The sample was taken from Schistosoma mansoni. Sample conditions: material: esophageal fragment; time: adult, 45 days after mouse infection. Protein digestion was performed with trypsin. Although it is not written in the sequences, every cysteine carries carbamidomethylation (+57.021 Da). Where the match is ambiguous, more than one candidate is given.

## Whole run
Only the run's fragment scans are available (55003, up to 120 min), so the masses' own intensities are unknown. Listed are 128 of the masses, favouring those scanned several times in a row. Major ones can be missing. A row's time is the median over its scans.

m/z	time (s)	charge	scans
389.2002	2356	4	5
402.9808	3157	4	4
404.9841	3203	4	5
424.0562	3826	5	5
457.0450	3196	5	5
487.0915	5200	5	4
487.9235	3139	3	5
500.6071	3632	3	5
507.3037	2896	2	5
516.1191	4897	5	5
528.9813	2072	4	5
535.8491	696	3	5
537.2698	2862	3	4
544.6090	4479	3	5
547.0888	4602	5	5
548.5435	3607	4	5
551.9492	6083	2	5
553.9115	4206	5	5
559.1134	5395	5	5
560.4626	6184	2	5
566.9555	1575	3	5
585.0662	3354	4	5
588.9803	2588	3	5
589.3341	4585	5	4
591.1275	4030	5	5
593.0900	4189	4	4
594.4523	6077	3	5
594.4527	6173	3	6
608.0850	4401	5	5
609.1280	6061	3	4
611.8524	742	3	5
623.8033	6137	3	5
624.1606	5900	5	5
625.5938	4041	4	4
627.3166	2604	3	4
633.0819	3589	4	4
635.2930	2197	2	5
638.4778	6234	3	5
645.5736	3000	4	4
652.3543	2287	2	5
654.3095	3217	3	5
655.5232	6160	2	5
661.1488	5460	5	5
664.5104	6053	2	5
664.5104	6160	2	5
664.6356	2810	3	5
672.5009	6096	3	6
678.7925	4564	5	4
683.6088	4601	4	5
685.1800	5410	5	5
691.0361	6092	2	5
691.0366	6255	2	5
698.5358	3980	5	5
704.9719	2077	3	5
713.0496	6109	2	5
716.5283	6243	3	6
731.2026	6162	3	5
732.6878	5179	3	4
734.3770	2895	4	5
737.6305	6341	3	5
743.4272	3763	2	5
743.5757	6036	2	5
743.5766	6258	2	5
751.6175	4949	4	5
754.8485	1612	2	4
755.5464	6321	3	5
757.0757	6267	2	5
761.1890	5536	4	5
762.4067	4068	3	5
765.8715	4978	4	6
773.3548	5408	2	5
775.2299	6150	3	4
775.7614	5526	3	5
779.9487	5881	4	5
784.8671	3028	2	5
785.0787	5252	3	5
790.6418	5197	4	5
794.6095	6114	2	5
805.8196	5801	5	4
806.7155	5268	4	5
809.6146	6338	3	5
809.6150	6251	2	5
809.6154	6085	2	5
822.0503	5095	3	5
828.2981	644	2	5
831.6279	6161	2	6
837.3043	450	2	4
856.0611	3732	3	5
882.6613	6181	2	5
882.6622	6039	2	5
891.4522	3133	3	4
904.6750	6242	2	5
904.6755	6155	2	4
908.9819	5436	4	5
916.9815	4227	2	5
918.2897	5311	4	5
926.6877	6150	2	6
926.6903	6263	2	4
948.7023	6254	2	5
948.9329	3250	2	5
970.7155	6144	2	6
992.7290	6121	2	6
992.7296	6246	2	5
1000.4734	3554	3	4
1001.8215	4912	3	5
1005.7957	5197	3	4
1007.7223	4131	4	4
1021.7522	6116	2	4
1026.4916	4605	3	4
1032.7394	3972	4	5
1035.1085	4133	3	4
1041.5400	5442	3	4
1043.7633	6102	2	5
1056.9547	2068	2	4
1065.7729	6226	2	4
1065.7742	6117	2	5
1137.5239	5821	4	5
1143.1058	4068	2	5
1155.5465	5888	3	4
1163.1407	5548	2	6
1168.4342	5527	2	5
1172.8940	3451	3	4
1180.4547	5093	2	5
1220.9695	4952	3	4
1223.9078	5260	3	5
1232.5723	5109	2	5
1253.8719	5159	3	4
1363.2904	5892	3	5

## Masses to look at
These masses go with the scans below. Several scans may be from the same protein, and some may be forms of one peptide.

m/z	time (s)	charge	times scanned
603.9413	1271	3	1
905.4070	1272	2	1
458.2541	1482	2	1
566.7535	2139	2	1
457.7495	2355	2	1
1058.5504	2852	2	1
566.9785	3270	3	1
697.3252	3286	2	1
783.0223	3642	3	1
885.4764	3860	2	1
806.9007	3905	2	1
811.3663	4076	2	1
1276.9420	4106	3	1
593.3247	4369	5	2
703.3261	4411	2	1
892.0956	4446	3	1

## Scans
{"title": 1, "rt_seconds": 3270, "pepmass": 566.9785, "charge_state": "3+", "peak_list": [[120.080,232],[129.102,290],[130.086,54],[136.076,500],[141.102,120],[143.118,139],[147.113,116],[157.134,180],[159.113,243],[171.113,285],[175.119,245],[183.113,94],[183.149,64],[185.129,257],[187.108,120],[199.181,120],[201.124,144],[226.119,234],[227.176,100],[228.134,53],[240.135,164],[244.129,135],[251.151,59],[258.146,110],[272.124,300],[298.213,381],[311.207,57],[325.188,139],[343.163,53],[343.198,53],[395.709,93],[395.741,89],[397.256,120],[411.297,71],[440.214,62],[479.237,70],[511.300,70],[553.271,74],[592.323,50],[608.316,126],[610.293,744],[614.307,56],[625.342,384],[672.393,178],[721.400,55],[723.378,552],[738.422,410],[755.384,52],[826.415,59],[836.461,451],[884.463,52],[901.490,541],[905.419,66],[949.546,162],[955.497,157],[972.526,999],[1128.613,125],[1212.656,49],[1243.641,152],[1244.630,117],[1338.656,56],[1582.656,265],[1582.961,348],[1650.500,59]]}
First choice: LGSVVDGVAYINNHLK
Estimated probability: 0.99
Runners-up: n/a
Protein: Transmembrane 9 superfamily member (A0A5K4F0B1)
Fragment annotation: 129.102 -> y1-H2O; 130.086 -> y1-NH3; 136.076 -> Imm-Y; 143.118 -> a2; 147.113 -> y1; 171.113 -> b2; 226.119 -> GSV-H2O internal; 228.134 -> GVA internal; 240.135 -> b3-H2O; 244.129 -> GSV internal; 258.146 -> b3; 272.124 -> VDG internal; 343.163 -> DGVA internal; 343.198 -> GSVV internal; 397.256 -> y3; 479.237 -> INNH internal; 511.300 -> y4; 608.316 -> y5-NH3; 625.342 -> y5; 721.400 -> y13²⁺; 738.422 -> y6; 884.463 -> y7-NH3; 901.490 -> y7; 955.497 -> y8-NH3; 972.526 -> y8; 1128.613 -> y10; 1243.641 -> y11

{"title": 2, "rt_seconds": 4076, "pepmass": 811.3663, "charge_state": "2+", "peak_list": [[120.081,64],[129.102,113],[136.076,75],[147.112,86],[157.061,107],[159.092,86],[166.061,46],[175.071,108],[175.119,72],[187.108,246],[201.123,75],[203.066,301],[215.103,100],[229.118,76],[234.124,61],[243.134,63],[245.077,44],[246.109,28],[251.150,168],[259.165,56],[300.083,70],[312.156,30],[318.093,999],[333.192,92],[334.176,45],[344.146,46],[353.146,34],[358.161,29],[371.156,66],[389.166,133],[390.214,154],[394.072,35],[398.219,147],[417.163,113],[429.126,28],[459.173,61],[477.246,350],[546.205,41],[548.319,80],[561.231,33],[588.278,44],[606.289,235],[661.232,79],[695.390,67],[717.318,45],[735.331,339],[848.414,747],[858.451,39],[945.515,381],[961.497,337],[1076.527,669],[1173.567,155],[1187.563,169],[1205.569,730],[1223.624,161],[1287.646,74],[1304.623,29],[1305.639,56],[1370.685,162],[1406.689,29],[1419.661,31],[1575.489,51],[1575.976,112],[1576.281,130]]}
First choice: SDDVEDILEESGWK
Estimated probability: 0.99
Runners-up: n/a
Protein: Transmembrane 9 superfamily member (A0A5K4F0B1)
Fragment annotation: 129.102 -> y1-H2O; 147.112 -> y1; 159.092 -> Imm-W; 175.071 -> a2; 187.108 -> DV-CO internal; 201.123 -> VE-CO internal; 203.066 -> b2; 215.103 -> DV internal; 229.118 -> VE internal; 243.134 -> LE internal; 245.077 -> ED internal; 300.083 -> b3-H2O; 318.093 -> b3; 333.192 -> y2; 344.146 -> DVE internal; 358.161 -> EDI internal; 389.166 -> a4; 390.214 -> y3; 417.163 -> b4; 459.173 -> DDVE internal; 477.246 -> y4; 546.205 -> b5; 588.278 -> y5-H2O; 606.289 -> y5; 661.232 -> b6; 717.318 -> y6-H2O; 735.331 -> y6; 848.414 -> y7; 961.497 -> y8; 1076.527 -> y9; 1187.563 -> y10-H2O; 1205.569 -> y10; 1419.661 -> y12
Apparently also in the isolation window: YGIISNNYFPYLR, 2+, precursor 810.42. Ions: 175.119 -> y1; 334.176 -> b3; 548.319 -> y4; 695.390 -> y5; 858.451 -> y6; 1173.567 -> y9

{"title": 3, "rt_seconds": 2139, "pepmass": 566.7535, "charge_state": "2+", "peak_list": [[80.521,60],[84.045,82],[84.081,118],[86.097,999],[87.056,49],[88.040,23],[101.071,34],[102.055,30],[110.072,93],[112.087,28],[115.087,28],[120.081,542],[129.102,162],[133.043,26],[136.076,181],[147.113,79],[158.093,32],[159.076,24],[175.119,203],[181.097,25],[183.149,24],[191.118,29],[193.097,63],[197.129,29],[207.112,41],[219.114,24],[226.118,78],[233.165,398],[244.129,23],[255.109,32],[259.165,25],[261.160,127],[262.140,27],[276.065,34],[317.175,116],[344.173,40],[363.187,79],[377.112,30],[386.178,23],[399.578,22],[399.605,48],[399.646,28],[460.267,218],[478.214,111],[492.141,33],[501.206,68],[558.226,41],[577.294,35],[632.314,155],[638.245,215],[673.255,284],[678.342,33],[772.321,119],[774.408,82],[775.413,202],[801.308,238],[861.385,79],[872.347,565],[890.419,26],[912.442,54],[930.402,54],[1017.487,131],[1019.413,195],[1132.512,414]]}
First choice: IFAYCDTDK
Estimated probability: 0.99
Runners-up: n/a
Protein: EF-hand domain-containing protein (A0A5K4FCW1)
Fragment annotation: 84.081 -> Imm-K-NH3; 86.097 -> Imm-L/I; 88.040 -> Imm-D; 120.081 -> Imm-F; 129.102 -> y1-H2O; 133.043 -> Imm-C(cam); 136.076 -> Imm-Y; 147.113 -> y1; 191.118 -> FA-CO internal; 219.114 -> FA internal; 233.165 -> a2; 244.129 -> y2-H2O; 261.160 -> b2; 262.140 -> y2; 276.065 -> CD internal; 363.187 -> y3; 377.112 -> CDT internal; 478.214 -> y4; 492.141 -> CDTD internal; 501.206 -> y8-H2O²⁺; 638.245 -> y5; 801.308 -> y6; 872.347 -> y7; 1019.413 -> y8

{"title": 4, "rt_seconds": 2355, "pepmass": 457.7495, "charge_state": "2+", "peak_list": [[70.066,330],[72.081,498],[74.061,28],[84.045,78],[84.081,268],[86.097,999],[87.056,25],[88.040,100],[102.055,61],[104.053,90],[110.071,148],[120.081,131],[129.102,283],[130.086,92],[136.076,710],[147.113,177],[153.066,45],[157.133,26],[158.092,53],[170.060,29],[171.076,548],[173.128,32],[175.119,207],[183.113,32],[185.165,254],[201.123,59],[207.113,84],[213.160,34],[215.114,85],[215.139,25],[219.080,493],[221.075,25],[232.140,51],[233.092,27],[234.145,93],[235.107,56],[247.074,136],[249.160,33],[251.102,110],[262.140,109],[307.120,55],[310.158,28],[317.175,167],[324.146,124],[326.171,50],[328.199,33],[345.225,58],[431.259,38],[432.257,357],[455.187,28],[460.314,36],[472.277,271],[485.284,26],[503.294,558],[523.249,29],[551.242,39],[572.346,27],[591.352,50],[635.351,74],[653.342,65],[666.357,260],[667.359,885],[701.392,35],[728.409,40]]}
First choice: WHMILSK
Estimated probability: 0.99
Runners-up: n/a
Protein: Myeloid-derived growth factor (A0A5K4F7H2)
Fragment annotation: 84.081 -> Imm-K-NH3; 86.097 -> Imm-L/I; 104.053 -> Imm-M; 110.071 -> Imm-H; 129.102 -> y1-H2O; 130.086 -> y1-NH3; 147.113 -> y1; 234.145 -> y2; 324.146 -> b2; 455.187 -> b3; 460.314 -> y4; 591.352 -> y5; 728.409 -> y6
Apparently also in the isolation window: DMYASLGR, 2+, precursor 456.72. Ions: 175.119 -> y1; 232.140 -> y2; 247.074 -> b2; 345.225 -> y3; 432.257 -> y4; 503.294 -> y5; 666.357 -> y6

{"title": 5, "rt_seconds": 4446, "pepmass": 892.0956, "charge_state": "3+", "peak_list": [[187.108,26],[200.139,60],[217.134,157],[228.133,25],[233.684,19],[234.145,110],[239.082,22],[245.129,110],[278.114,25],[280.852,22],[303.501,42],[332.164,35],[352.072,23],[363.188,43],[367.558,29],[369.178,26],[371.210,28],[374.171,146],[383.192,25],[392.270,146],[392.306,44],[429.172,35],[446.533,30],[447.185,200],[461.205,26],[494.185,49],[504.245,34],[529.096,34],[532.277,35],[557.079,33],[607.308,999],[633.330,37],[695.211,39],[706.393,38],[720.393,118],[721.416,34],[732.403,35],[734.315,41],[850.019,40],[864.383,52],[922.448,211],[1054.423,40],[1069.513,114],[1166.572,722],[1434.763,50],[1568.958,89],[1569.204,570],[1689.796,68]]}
First choice: ALWSENYVVSSGNTPFSDIPFESK
Estimated probability: 0.90
Runners-up: n/a
Protein: 4'-phosphopantetheine phosphatase (G4VQ30)
Fragment annotation: 187.108 -> VS internal; 217.134 -> PF-CO internal; 234.145 -> y2; 245.129 -> PF internal; 278.114 -> NY internal; 363.188 -> y3; 371.210 -> b3; 374.171 -> PFE internal; 447.185 -> PFSD internal; 461.205 -> PFES internal; 494.185 -> SENY internal; 607.308 -> y5; 720.393 -> y6; 864.383 -> b7; 922.448 -> y8; 1069.513 -> y9; 1166.572 -> y10

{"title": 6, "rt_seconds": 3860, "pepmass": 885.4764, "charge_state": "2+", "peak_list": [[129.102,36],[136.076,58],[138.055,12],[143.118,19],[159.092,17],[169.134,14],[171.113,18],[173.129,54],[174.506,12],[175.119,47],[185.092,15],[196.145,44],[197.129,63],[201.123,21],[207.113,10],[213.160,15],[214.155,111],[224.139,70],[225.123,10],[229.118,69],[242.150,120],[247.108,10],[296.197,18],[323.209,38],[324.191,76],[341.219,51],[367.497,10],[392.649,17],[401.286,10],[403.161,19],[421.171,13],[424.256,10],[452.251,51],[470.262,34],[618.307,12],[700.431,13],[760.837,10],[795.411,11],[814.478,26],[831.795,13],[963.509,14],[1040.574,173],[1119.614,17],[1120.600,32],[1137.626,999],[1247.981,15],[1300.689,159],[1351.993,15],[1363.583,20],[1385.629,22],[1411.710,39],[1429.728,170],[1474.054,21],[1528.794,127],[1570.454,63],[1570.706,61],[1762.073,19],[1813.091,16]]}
First choice: QLVEYPPENIGEILR
Estimated probability: 0.99
Runners-up: n/a
Protein: Transmembrane 9 superfamily member (A0A5K4F0B1)
Fragment annotation: 136.076 -> Imm-Y; 143.118 -> IG-CO internal; 171.113 -> IG internal; 175.119 -> y1; 201.123 -> VE-CO internal; 213.160 -> LV internal; 214.155 -> a2; 224.139 -> b2-H2O; 225.123 -> b2-NH3; 229.118 -> VE internal; 242.150 -> b2; 323.209 -> b3-H2O; 324.191 -> b3-NH3; 341.219 -> b3; 401.286 -> y3; 452.251 -> b4-H2O; 470.262 -> b4; 700.431 -> y6; 814.478 -> y7; 1040.574 -> y9; 1119.614 -> y10-H2O; 1120.600 -> y10-NH3; 1137.626 -> y10; 1300.689 -> y11; 1411.710 -> y12-H2O; 1429.728 -> y12; 1528.794 -> y13

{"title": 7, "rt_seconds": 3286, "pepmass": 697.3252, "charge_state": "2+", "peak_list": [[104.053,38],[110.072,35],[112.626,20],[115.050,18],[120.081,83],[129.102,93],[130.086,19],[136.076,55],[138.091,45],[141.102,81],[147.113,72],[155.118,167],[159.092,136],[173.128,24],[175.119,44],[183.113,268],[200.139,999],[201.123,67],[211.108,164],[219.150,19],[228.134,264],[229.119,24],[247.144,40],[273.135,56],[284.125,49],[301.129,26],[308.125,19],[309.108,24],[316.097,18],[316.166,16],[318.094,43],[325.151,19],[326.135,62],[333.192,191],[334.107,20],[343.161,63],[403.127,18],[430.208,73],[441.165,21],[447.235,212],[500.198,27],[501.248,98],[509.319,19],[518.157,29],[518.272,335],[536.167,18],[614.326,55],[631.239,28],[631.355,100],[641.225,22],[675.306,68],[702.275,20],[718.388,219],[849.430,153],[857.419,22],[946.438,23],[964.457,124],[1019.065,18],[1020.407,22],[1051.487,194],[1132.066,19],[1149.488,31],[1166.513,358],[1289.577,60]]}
First choice: NLDSDMSIANWK
Estimated probability: 0.99
Runners-up: n/a
Protein: Transmembrane 9 superfamily member (A0A5K4F0B1)
Fragment annotation: 104.053 -> Imm-M; 129.102 -> y1-H2O; 130.086 -> y1-NH3; 147.113 -> y1; 159.092 -> Imm-W; 173.128 -> SI-CO internal; 183.113 -> SI-H2O internal; 200.139 -> a2; 201.123 -> SI internal; 211.108 -> b2-NH3; 228.134 -> b2; 229.119 -> LD internal; 273.135 -> NW-CO internal; 301.129 -> NW internal; 316.097 -> SDM-H2O internal; 316.166 -> y2-NH3; 318.094 -> DSD internal; 325.151 -> b3-H2O; 326.135 -> b3-NH3; 333.192 -> y2; 334.107 -> SDM internal; 343.161 -> b3; 430.208 -> y3-NH3; 447.235 -> y3; 501.248 -> y4-NH3; 518.272 -> y4; 614.326 -> y5-NH3; 631.355 -> y5; 718.388 -> y6; 849.430 -> y7; 946.438 -> y8-H2O; 964.457 -> y8; 1051.487 -> y9; 1149.488 -> y10-NH3; 1166.513 -> y10

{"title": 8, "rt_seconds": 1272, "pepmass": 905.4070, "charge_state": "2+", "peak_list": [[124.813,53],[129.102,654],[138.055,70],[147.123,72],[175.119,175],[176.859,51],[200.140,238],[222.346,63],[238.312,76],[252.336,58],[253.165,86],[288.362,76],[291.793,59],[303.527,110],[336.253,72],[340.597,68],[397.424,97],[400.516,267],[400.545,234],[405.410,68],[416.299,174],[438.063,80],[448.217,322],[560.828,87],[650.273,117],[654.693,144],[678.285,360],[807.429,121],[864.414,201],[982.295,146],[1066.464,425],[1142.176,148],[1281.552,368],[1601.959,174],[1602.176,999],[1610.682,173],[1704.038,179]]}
First choice: AKAEESQSDTLSDASDR
Estimated probability: 0.90
Runners-up: n/a
Protein: 4'-phosphopantetheine phosphatase (G4VQ30)
Fragment annotation: 175.119 -> y1; 200.140 -> b2; 253.165 -> b3-H2O; 448.217 -> y4; 650.273 -> y6; 864.414 -> y8; 1066.464 -> y10; 1281.552 -> y12; 1610.682 -> y15

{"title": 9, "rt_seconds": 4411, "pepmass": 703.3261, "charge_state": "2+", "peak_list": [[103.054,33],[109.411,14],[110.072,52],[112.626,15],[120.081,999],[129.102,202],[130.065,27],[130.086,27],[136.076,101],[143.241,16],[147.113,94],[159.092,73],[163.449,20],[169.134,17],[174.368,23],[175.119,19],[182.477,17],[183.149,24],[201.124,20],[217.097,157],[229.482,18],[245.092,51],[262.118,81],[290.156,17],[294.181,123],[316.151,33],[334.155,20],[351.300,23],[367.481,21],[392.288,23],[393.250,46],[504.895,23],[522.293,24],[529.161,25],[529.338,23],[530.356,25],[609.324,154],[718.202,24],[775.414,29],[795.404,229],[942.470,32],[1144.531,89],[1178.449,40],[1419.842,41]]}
First choice: FNDSFWSEVFK
Estimated probability: 0.99
Runners-up: n/a
Protein: EF-hand domain-containing protein (A0A5K4FCW1)
Fragment annotation: 120.081 -> Imm-F; 129.102 -> y1-H2O; 130.086 -> y1-NH3; 147.113 -> y1; 159.092 -> Imm-W; 245.092 -> b2-NH3; 262.118 -> b2; 294.181 -> y2; 316.151 -> SEV internal; 334.155 -> FW internal; 393.250 -> y3; 522.293 -> y4; 609.324 -> y5; 795.404 -> y6; 942.470 -> y7; 1144.531 -> y9

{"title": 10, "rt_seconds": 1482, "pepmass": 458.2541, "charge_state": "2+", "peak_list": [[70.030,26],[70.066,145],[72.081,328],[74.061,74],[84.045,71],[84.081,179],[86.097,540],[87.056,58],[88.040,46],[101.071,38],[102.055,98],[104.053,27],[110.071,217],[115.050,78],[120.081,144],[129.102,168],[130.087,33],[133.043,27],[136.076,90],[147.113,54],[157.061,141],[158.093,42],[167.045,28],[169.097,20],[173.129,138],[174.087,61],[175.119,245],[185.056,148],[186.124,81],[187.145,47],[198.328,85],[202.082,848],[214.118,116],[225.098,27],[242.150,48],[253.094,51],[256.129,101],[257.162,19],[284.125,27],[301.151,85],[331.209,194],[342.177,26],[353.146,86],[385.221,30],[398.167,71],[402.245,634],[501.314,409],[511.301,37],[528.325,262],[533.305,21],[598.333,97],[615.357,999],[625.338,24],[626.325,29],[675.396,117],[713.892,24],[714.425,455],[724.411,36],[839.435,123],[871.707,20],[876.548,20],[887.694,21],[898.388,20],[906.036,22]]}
First choice: VNSNPRTK
Estimated probability: 0.85
Runners-up: n/a
Protein: RICTOR_N domain-containing protein (A0A3Q0KC18)
Fragment annotation: 70.066 -> Imm-P; 72.081 -> Imm-V; 74.061 -> Imm-T; 84.081 -> Imm-K-NH3; 87.056 -> Imm-N; 129.102 -> y1-H2O; 130.087 -> y1-NH3; 147.113 -> y1; 186.124 -> a2; 214.118 -> b2; 284.125 -> b3-NH3; 301.151 -> b3; 398.167 -> b4-NH3; 501.314 -> y4; 598.333 -> y5-NH3; 615.357 -> y5

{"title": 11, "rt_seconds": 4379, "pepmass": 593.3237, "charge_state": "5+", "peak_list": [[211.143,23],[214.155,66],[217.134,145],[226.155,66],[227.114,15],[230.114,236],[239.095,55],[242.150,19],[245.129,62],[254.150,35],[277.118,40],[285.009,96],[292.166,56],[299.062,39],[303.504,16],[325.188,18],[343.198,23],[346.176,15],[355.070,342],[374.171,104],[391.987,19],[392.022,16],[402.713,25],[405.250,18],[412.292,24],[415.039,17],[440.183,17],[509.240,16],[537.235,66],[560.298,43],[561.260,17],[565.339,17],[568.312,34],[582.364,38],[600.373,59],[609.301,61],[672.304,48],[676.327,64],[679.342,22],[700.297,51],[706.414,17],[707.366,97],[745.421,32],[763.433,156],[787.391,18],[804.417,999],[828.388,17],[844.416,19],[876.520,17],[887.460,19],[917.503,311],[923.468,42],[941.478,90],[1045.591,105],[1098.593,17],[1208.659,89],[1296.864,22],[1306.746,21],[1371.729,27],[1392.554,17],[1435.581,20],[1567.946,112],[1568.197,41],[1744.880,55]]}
First choice: AVKLTSYLTQLPFEYYKLPFCRPK
Estimated probability: 0.99
Runners-up: n/a
Protein: Transmembrane 9 superfamily member (A0A5K4F0B1)
Fragment annotation: 211.143 -> LP internal; 214.155 -> QL-CO internal; 217.134 -> PF-CO internal; 226.155 -> y2-H2O; 230.114 -> TQ internal; 242.150 -> QL internal; 245.129 -> PF internal; 277.118 -> FE internal; 292.166 -> YK internal; 325.188 -> LTQ-H2O internal; 343.198 -> LTQ internal; 374.171 -> PFE internal; 402.713 -> y6²⁺; 405.250 -> YKL internal; 412.292 -> b4; 440.183 -> FEY internal; 537.235 -> PFEY internal; 560.298 -> y4; 561.260 -> PFCR internal; 568.312 -> YYKL internal; 582.364 -> b6-H2O; 600.373 -> b6; 700.297 -> PFEYY internal; 707.366 -> y5; 745.421 -> b7-H2O; 763.433 -> b7; 787.391 -> y6-NH3; 804.417 -> y6; 828.388 -> PFEYYK internal; 876.520 -> b8; 917.503 -> y7; 1045.591 -> y8; 1208.659 -> y9; 1371.729 -> y10; 1744.880 -> y13

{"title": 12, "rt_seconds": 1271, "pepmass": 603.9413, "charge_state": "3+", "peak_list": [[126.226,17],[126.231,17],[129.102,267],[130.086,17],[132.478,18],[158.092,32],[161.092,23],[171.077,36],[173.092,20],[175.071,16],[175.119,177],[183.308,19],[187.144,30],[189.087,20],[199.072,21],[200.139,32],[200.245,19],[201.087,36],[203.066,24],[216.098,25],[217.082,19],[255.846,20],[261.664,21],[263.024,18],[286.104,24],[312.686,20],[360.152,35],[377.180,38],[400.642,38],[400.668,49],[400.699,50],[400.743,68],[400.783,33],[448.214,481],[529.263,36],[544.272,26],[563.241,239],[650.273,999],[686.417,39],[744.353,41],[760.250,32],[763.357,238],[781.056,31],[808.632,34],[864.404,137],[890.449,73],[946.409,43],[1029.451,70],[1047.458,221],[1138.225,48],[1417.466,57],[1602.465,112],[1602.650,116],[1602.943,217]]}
The same neutral mass as scan 8, in a different charge state and at about the same time. Recurring here: that scan's b2, y1, y4, y6 and y8.
First choice: AKAEESQSDTLSDASDR
Estimated probability: 0.98
Runners-up: n/a
Protein: 4'-phosphopantetheine phosphatase (G4VQ30)
Fragment annotation: 158.092 -> y1-NH3; 173.092 -> AE-CO internal; 175.071 -> SD-CO internal; 175.119 -> y1; 189.087 -> ES-CO internal; 199.072 -> ES-H2O internal; 200.139 -> b2; 201.087 -> AE internal; 203.066 -> SD internal; 216.098 -> y4-NH3²⁺; 217.082 -> ES internal; 360.152 -> y3-NH3; 377.180 -> y3; 448.214 -> y4; 529.263 -> b5; 563.241 -> y5; 650.273 -> y6; 744.353 -> b7; 763.357 -> y7; 864.404 -> y8; 946.409 -> b9; 1029.451 -> b10-H2O; 1047.458 -> b10

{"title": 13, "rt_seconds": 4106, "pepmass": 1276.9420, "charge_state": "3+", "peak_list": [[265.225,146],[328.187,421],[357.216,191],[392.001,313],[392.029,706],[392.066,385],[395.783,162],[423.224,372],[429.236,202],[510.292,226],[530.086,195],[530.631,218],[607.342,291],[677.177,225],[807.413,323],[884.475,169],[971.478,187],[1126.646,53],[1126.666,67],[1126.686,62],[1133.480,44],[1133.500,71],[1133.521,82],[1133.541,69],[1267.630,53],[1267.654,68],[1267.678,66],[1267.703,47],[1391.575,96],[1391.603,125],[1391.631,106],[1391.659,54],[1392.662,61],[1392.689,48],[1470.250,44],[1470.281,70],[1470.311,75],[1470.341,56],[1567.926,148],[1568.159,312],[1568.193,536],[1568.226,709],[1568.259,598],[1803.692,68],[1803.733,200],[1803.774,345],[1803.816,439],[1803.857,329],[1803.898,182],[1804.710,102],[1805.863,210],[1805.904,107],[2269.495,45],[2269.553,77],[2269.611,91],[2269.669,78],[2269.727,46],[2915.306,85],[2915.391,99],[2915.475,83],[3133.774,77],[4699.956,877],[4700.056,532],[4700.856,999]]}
First choice: LDVTPPVEALSASAFGNNNQPLSDEEYYFNKNER
Estimated probability: 0.60
Runners-up: n/a
Protein: Myeloid-derived growth factor (A0A5K4F7H2), if the peptide is right
Fragment annotation: 328.187 -> b3; 429.236 -> b4; 807.413 -> y6; 1133.541 -> y8; 1391.631 -> y10; 1803.816 -> y14

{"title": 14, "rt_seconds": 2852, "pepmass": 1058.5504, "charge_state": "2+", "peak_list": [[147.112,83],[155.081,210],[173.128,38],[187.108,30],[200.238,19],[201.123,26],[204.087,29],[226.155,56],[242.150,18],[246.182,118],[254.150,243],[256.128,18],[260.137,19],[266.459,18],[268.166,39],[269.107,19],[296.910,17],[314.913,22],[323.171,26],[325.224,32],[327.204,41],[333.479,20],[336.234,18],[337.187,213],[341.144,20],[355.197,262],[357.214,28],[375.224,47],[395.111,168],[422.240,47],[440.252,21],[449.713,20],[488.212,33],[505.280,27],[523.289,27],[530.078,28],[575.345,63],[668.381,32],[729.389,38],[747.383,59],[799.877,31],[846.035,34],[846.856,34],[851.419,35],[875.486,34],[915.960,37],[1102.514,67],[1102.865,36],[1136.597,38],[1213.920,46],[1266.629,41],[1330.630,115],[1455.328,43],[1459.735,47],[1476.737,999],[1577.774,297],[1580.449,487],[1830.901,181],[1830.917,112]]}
First choice: VSVPGVTPNEFNKGDSIEVK
Estimated probability: 0.99
Runners-up: n/a
Protein: Transmembrane 9 superfamily member (A0A5K4F0B1)
Fragment annotation: 147.112 -> y1; 155.081 -> PG internal; 173.128 -> VT-CO internal; 187.108 -> b2; 201.123 -> VT internal; 246.182 -> y2; 254.150 -> VPG internal; 268.166 -> b3-H2O; 341.144 -> PNE internal; 355.197 -> PGVT internal; 357.214 -> y3-H2O; 375.224 -> y3; 422.240 -> b5-H2O; 440.252 -> b5; 488.212 -> PNEF internal; 575.345 -> y5; 729.389 -> y7-H2O; 747.383 -> y7; 875.486 -> y8; 915.960 -> y17²⁺; 1136.597 -> y10; 1476.737 -> y13; 1577.774 -> y14; 1830.917 -> y17

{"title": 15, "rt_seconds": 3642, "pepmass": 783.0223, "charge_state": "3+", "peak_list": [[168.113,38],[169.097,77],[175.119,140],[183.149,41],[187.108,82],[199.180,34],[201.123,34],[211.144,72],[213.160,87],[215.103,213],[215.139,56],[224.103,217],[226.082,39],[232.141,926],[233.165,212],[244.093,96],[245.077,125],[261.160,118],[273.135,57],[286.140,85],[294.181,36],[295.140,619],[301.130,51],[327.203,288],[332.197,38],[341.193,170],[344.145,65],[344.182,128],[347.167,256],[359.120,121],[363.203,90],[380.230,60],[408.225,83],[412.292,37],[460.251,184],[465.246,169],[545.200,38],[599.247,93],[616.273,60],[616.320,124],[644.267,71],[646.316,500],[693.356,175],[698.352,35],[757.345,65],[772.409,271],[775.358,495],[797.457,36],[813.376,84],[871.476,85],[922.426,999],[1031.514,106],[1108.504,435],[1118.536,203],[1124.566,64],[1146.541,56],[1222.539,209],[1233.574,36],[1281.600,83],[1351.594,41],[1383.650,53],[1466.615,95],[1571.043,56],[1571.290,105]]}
First choice: IFAYCDTDKSGYIDFQEFK
Estimated probability: 0.90
Runners-up: n/a
Protein: EF-hand domain-containing protein (A0A5K4FCW1)
Fragment annotation: 233.165 -> a2; 261.160 -> b2; 294.181 -> y2; 332.197 -> b3; 698.352 -> y5; 813.376 -> y6; 1146.541 -> y9; 1233.574 -> y10

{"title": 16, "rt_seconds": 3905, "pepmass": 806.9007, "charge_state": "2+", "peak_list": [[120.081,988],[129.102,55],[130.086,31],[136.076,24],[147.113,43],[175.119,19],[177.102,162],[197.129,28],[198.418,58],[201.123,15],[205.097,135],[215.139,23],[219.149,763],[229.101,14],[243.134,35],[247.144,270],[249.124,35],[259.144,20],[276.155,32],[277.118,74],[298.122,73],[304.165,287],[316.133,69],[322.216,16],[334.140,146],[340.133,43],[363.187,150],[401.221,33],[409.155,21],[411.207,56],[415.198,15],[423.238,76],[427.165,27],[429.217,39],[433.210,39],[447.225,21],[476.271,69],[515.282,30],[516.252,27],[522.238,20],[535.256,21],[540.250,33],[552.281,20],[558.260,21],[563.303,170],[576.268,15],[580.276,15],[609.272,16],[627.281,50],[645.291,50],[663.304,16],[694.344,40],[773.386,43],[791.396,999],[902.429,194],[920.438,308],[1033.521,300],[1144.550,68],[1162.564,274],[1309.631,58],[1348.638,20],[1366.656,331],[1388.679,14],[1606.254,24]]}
First choice: FVGFEIEPMSISEK
Estimated probability: 0.99
Runners-up: n/a
Protein: Transmembrane 9 superfamily member (A0A5K4F0B1)
Fragment annotation: 120.081 -> Imm-F; 129.102 -> y1-H2O; 130.086 -> y1-NH3; 147.113 -> y1; 177.102 -> GF-CO internal; 201.123 -> SI internal; 205.097 -> GF internal; 215.139 -> EI-CO internal; 219.149 -> a2; 229.101 -> PM internal; 243.134 -> EI internal; 247.144 -> b2; 249.124 -> FE-CO internal; 276.155 -> y2; 277.118 -> FE internal; 298.122 -> PMS-H2O internal; 304.165 -> b3; 316.133 -> PMS internal; 334.140 -> GFE internal; 363.187 -> y3; 429.217 -> PMSI internal; 433.210 -> VGFE internal; 447.225 -> GFEI internal; 476.271 -> y4; 516.252 -> PMSIS internal; 552.281 -> a5; 563.303 -> y5; 580.276 -> b5; 645.291 -> PMSISE internal; 694.344 -> y6; 773.386 -> y7-H2O; 791.396 -> y7; 902.429 -> y8-H2O; 920.438 -> y8; 1033.521 -> y9; 1144.550 -> y10-H2O; 1162.564 -> y10; 1309.631 -> y11; 1348.638 -> y12-H2O; 1366.656 -> y12

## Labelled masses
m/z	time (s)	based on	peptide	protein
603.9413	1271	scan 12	AKAEESQSDTLSDASDR	4'-phosphopantetheine phosphatase (G4VQ30)
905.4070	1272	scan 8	AKAEESQSDTLSDASDR	4'-phosphopantetheine phosphatase (G4VQ30)
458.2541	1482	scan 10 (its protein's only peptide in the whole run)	VNSNPRTK	RICTOR_N domain-containing protein (A0A3Q0KC18) (rests on one peptide)
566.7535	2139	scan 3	IFAYCDTDK	EF-hand domain-containing protein (A0A5K4FCW1)
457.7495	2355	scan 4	WHMILSK	Myeloid-derived growth factor (A0A5K4F7H2)
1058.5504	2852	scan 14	VSVPGVTPNEFNKGDSIEVK	Transmembrane 9 superfamily member (A0A5K4F0B1)
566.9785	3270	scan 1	LGSVVDGVAYINNHLK	Transmembrane 9 superfamily member (A0A5K4F0B1)
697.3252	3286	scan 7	NLDSDMSIANWK	Transmembrane 9 superfamily member (A0A5K4F0B1)
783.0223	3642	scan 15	IFAYCDTDKSGYIDFQEFK	EF-hand domain-containing protein (A0A5K4FCW1)
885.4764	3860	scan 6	QLVEYPPENIGEILR	Transmembrane 9 superfamily member (A0A5K4F0B1)
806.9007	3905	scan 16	FVGFEIEPMSISEK	Transmembrane 9 superfamily member (A0A5K4F0B1)
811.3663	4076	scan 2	SDDVEDILEESGWK	Transmembrane 9 superfamily member (A0A5K4F0B1)
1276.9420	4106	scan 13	LDVTPPVEALSASAFGNNNQPLSDEEYYFNKNER (uncertain)	Myeloid-derived growth factor (A0A5K4F7H2), if the peptide is right
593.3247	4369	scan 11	AVKLTSYLTQLPFEYYKLPFCRPK	Transmembrane 9 superfamily member (A0A5K4F0B1)
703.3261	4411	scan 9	FNDSFWSEVFK	EF-hand domain-containing protein (A0A5K4FCW1)
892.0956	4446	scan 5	ALWSENYVVSSGNTPFSDIPFESK	4'-phosphopantetheine phosphatase (G4VQ30)

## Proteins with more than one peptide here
- Scans 1, 2, 6, 7, 11, 14 and 16: 7 peptides of Transmembrane 9 superfamily member (A0A5K4F0B1). These scans cover residues 19-77, 152-167, 182-195, 206-217 and 293-306 of its 633 residues.
- Scans 3, 9 and 15: 3 peptides of EF-hand domain-containing protein (A0A5K4FCW1). These scans cover residues 34-44 and 78-96 of its 102 residues.
- Scans 5, 8 and 12: 2 peptides of 4'-phosphopantetheine phosphatase (G4VQ30). These scans cover residues 376-399 and 519-535 of its 841 residues.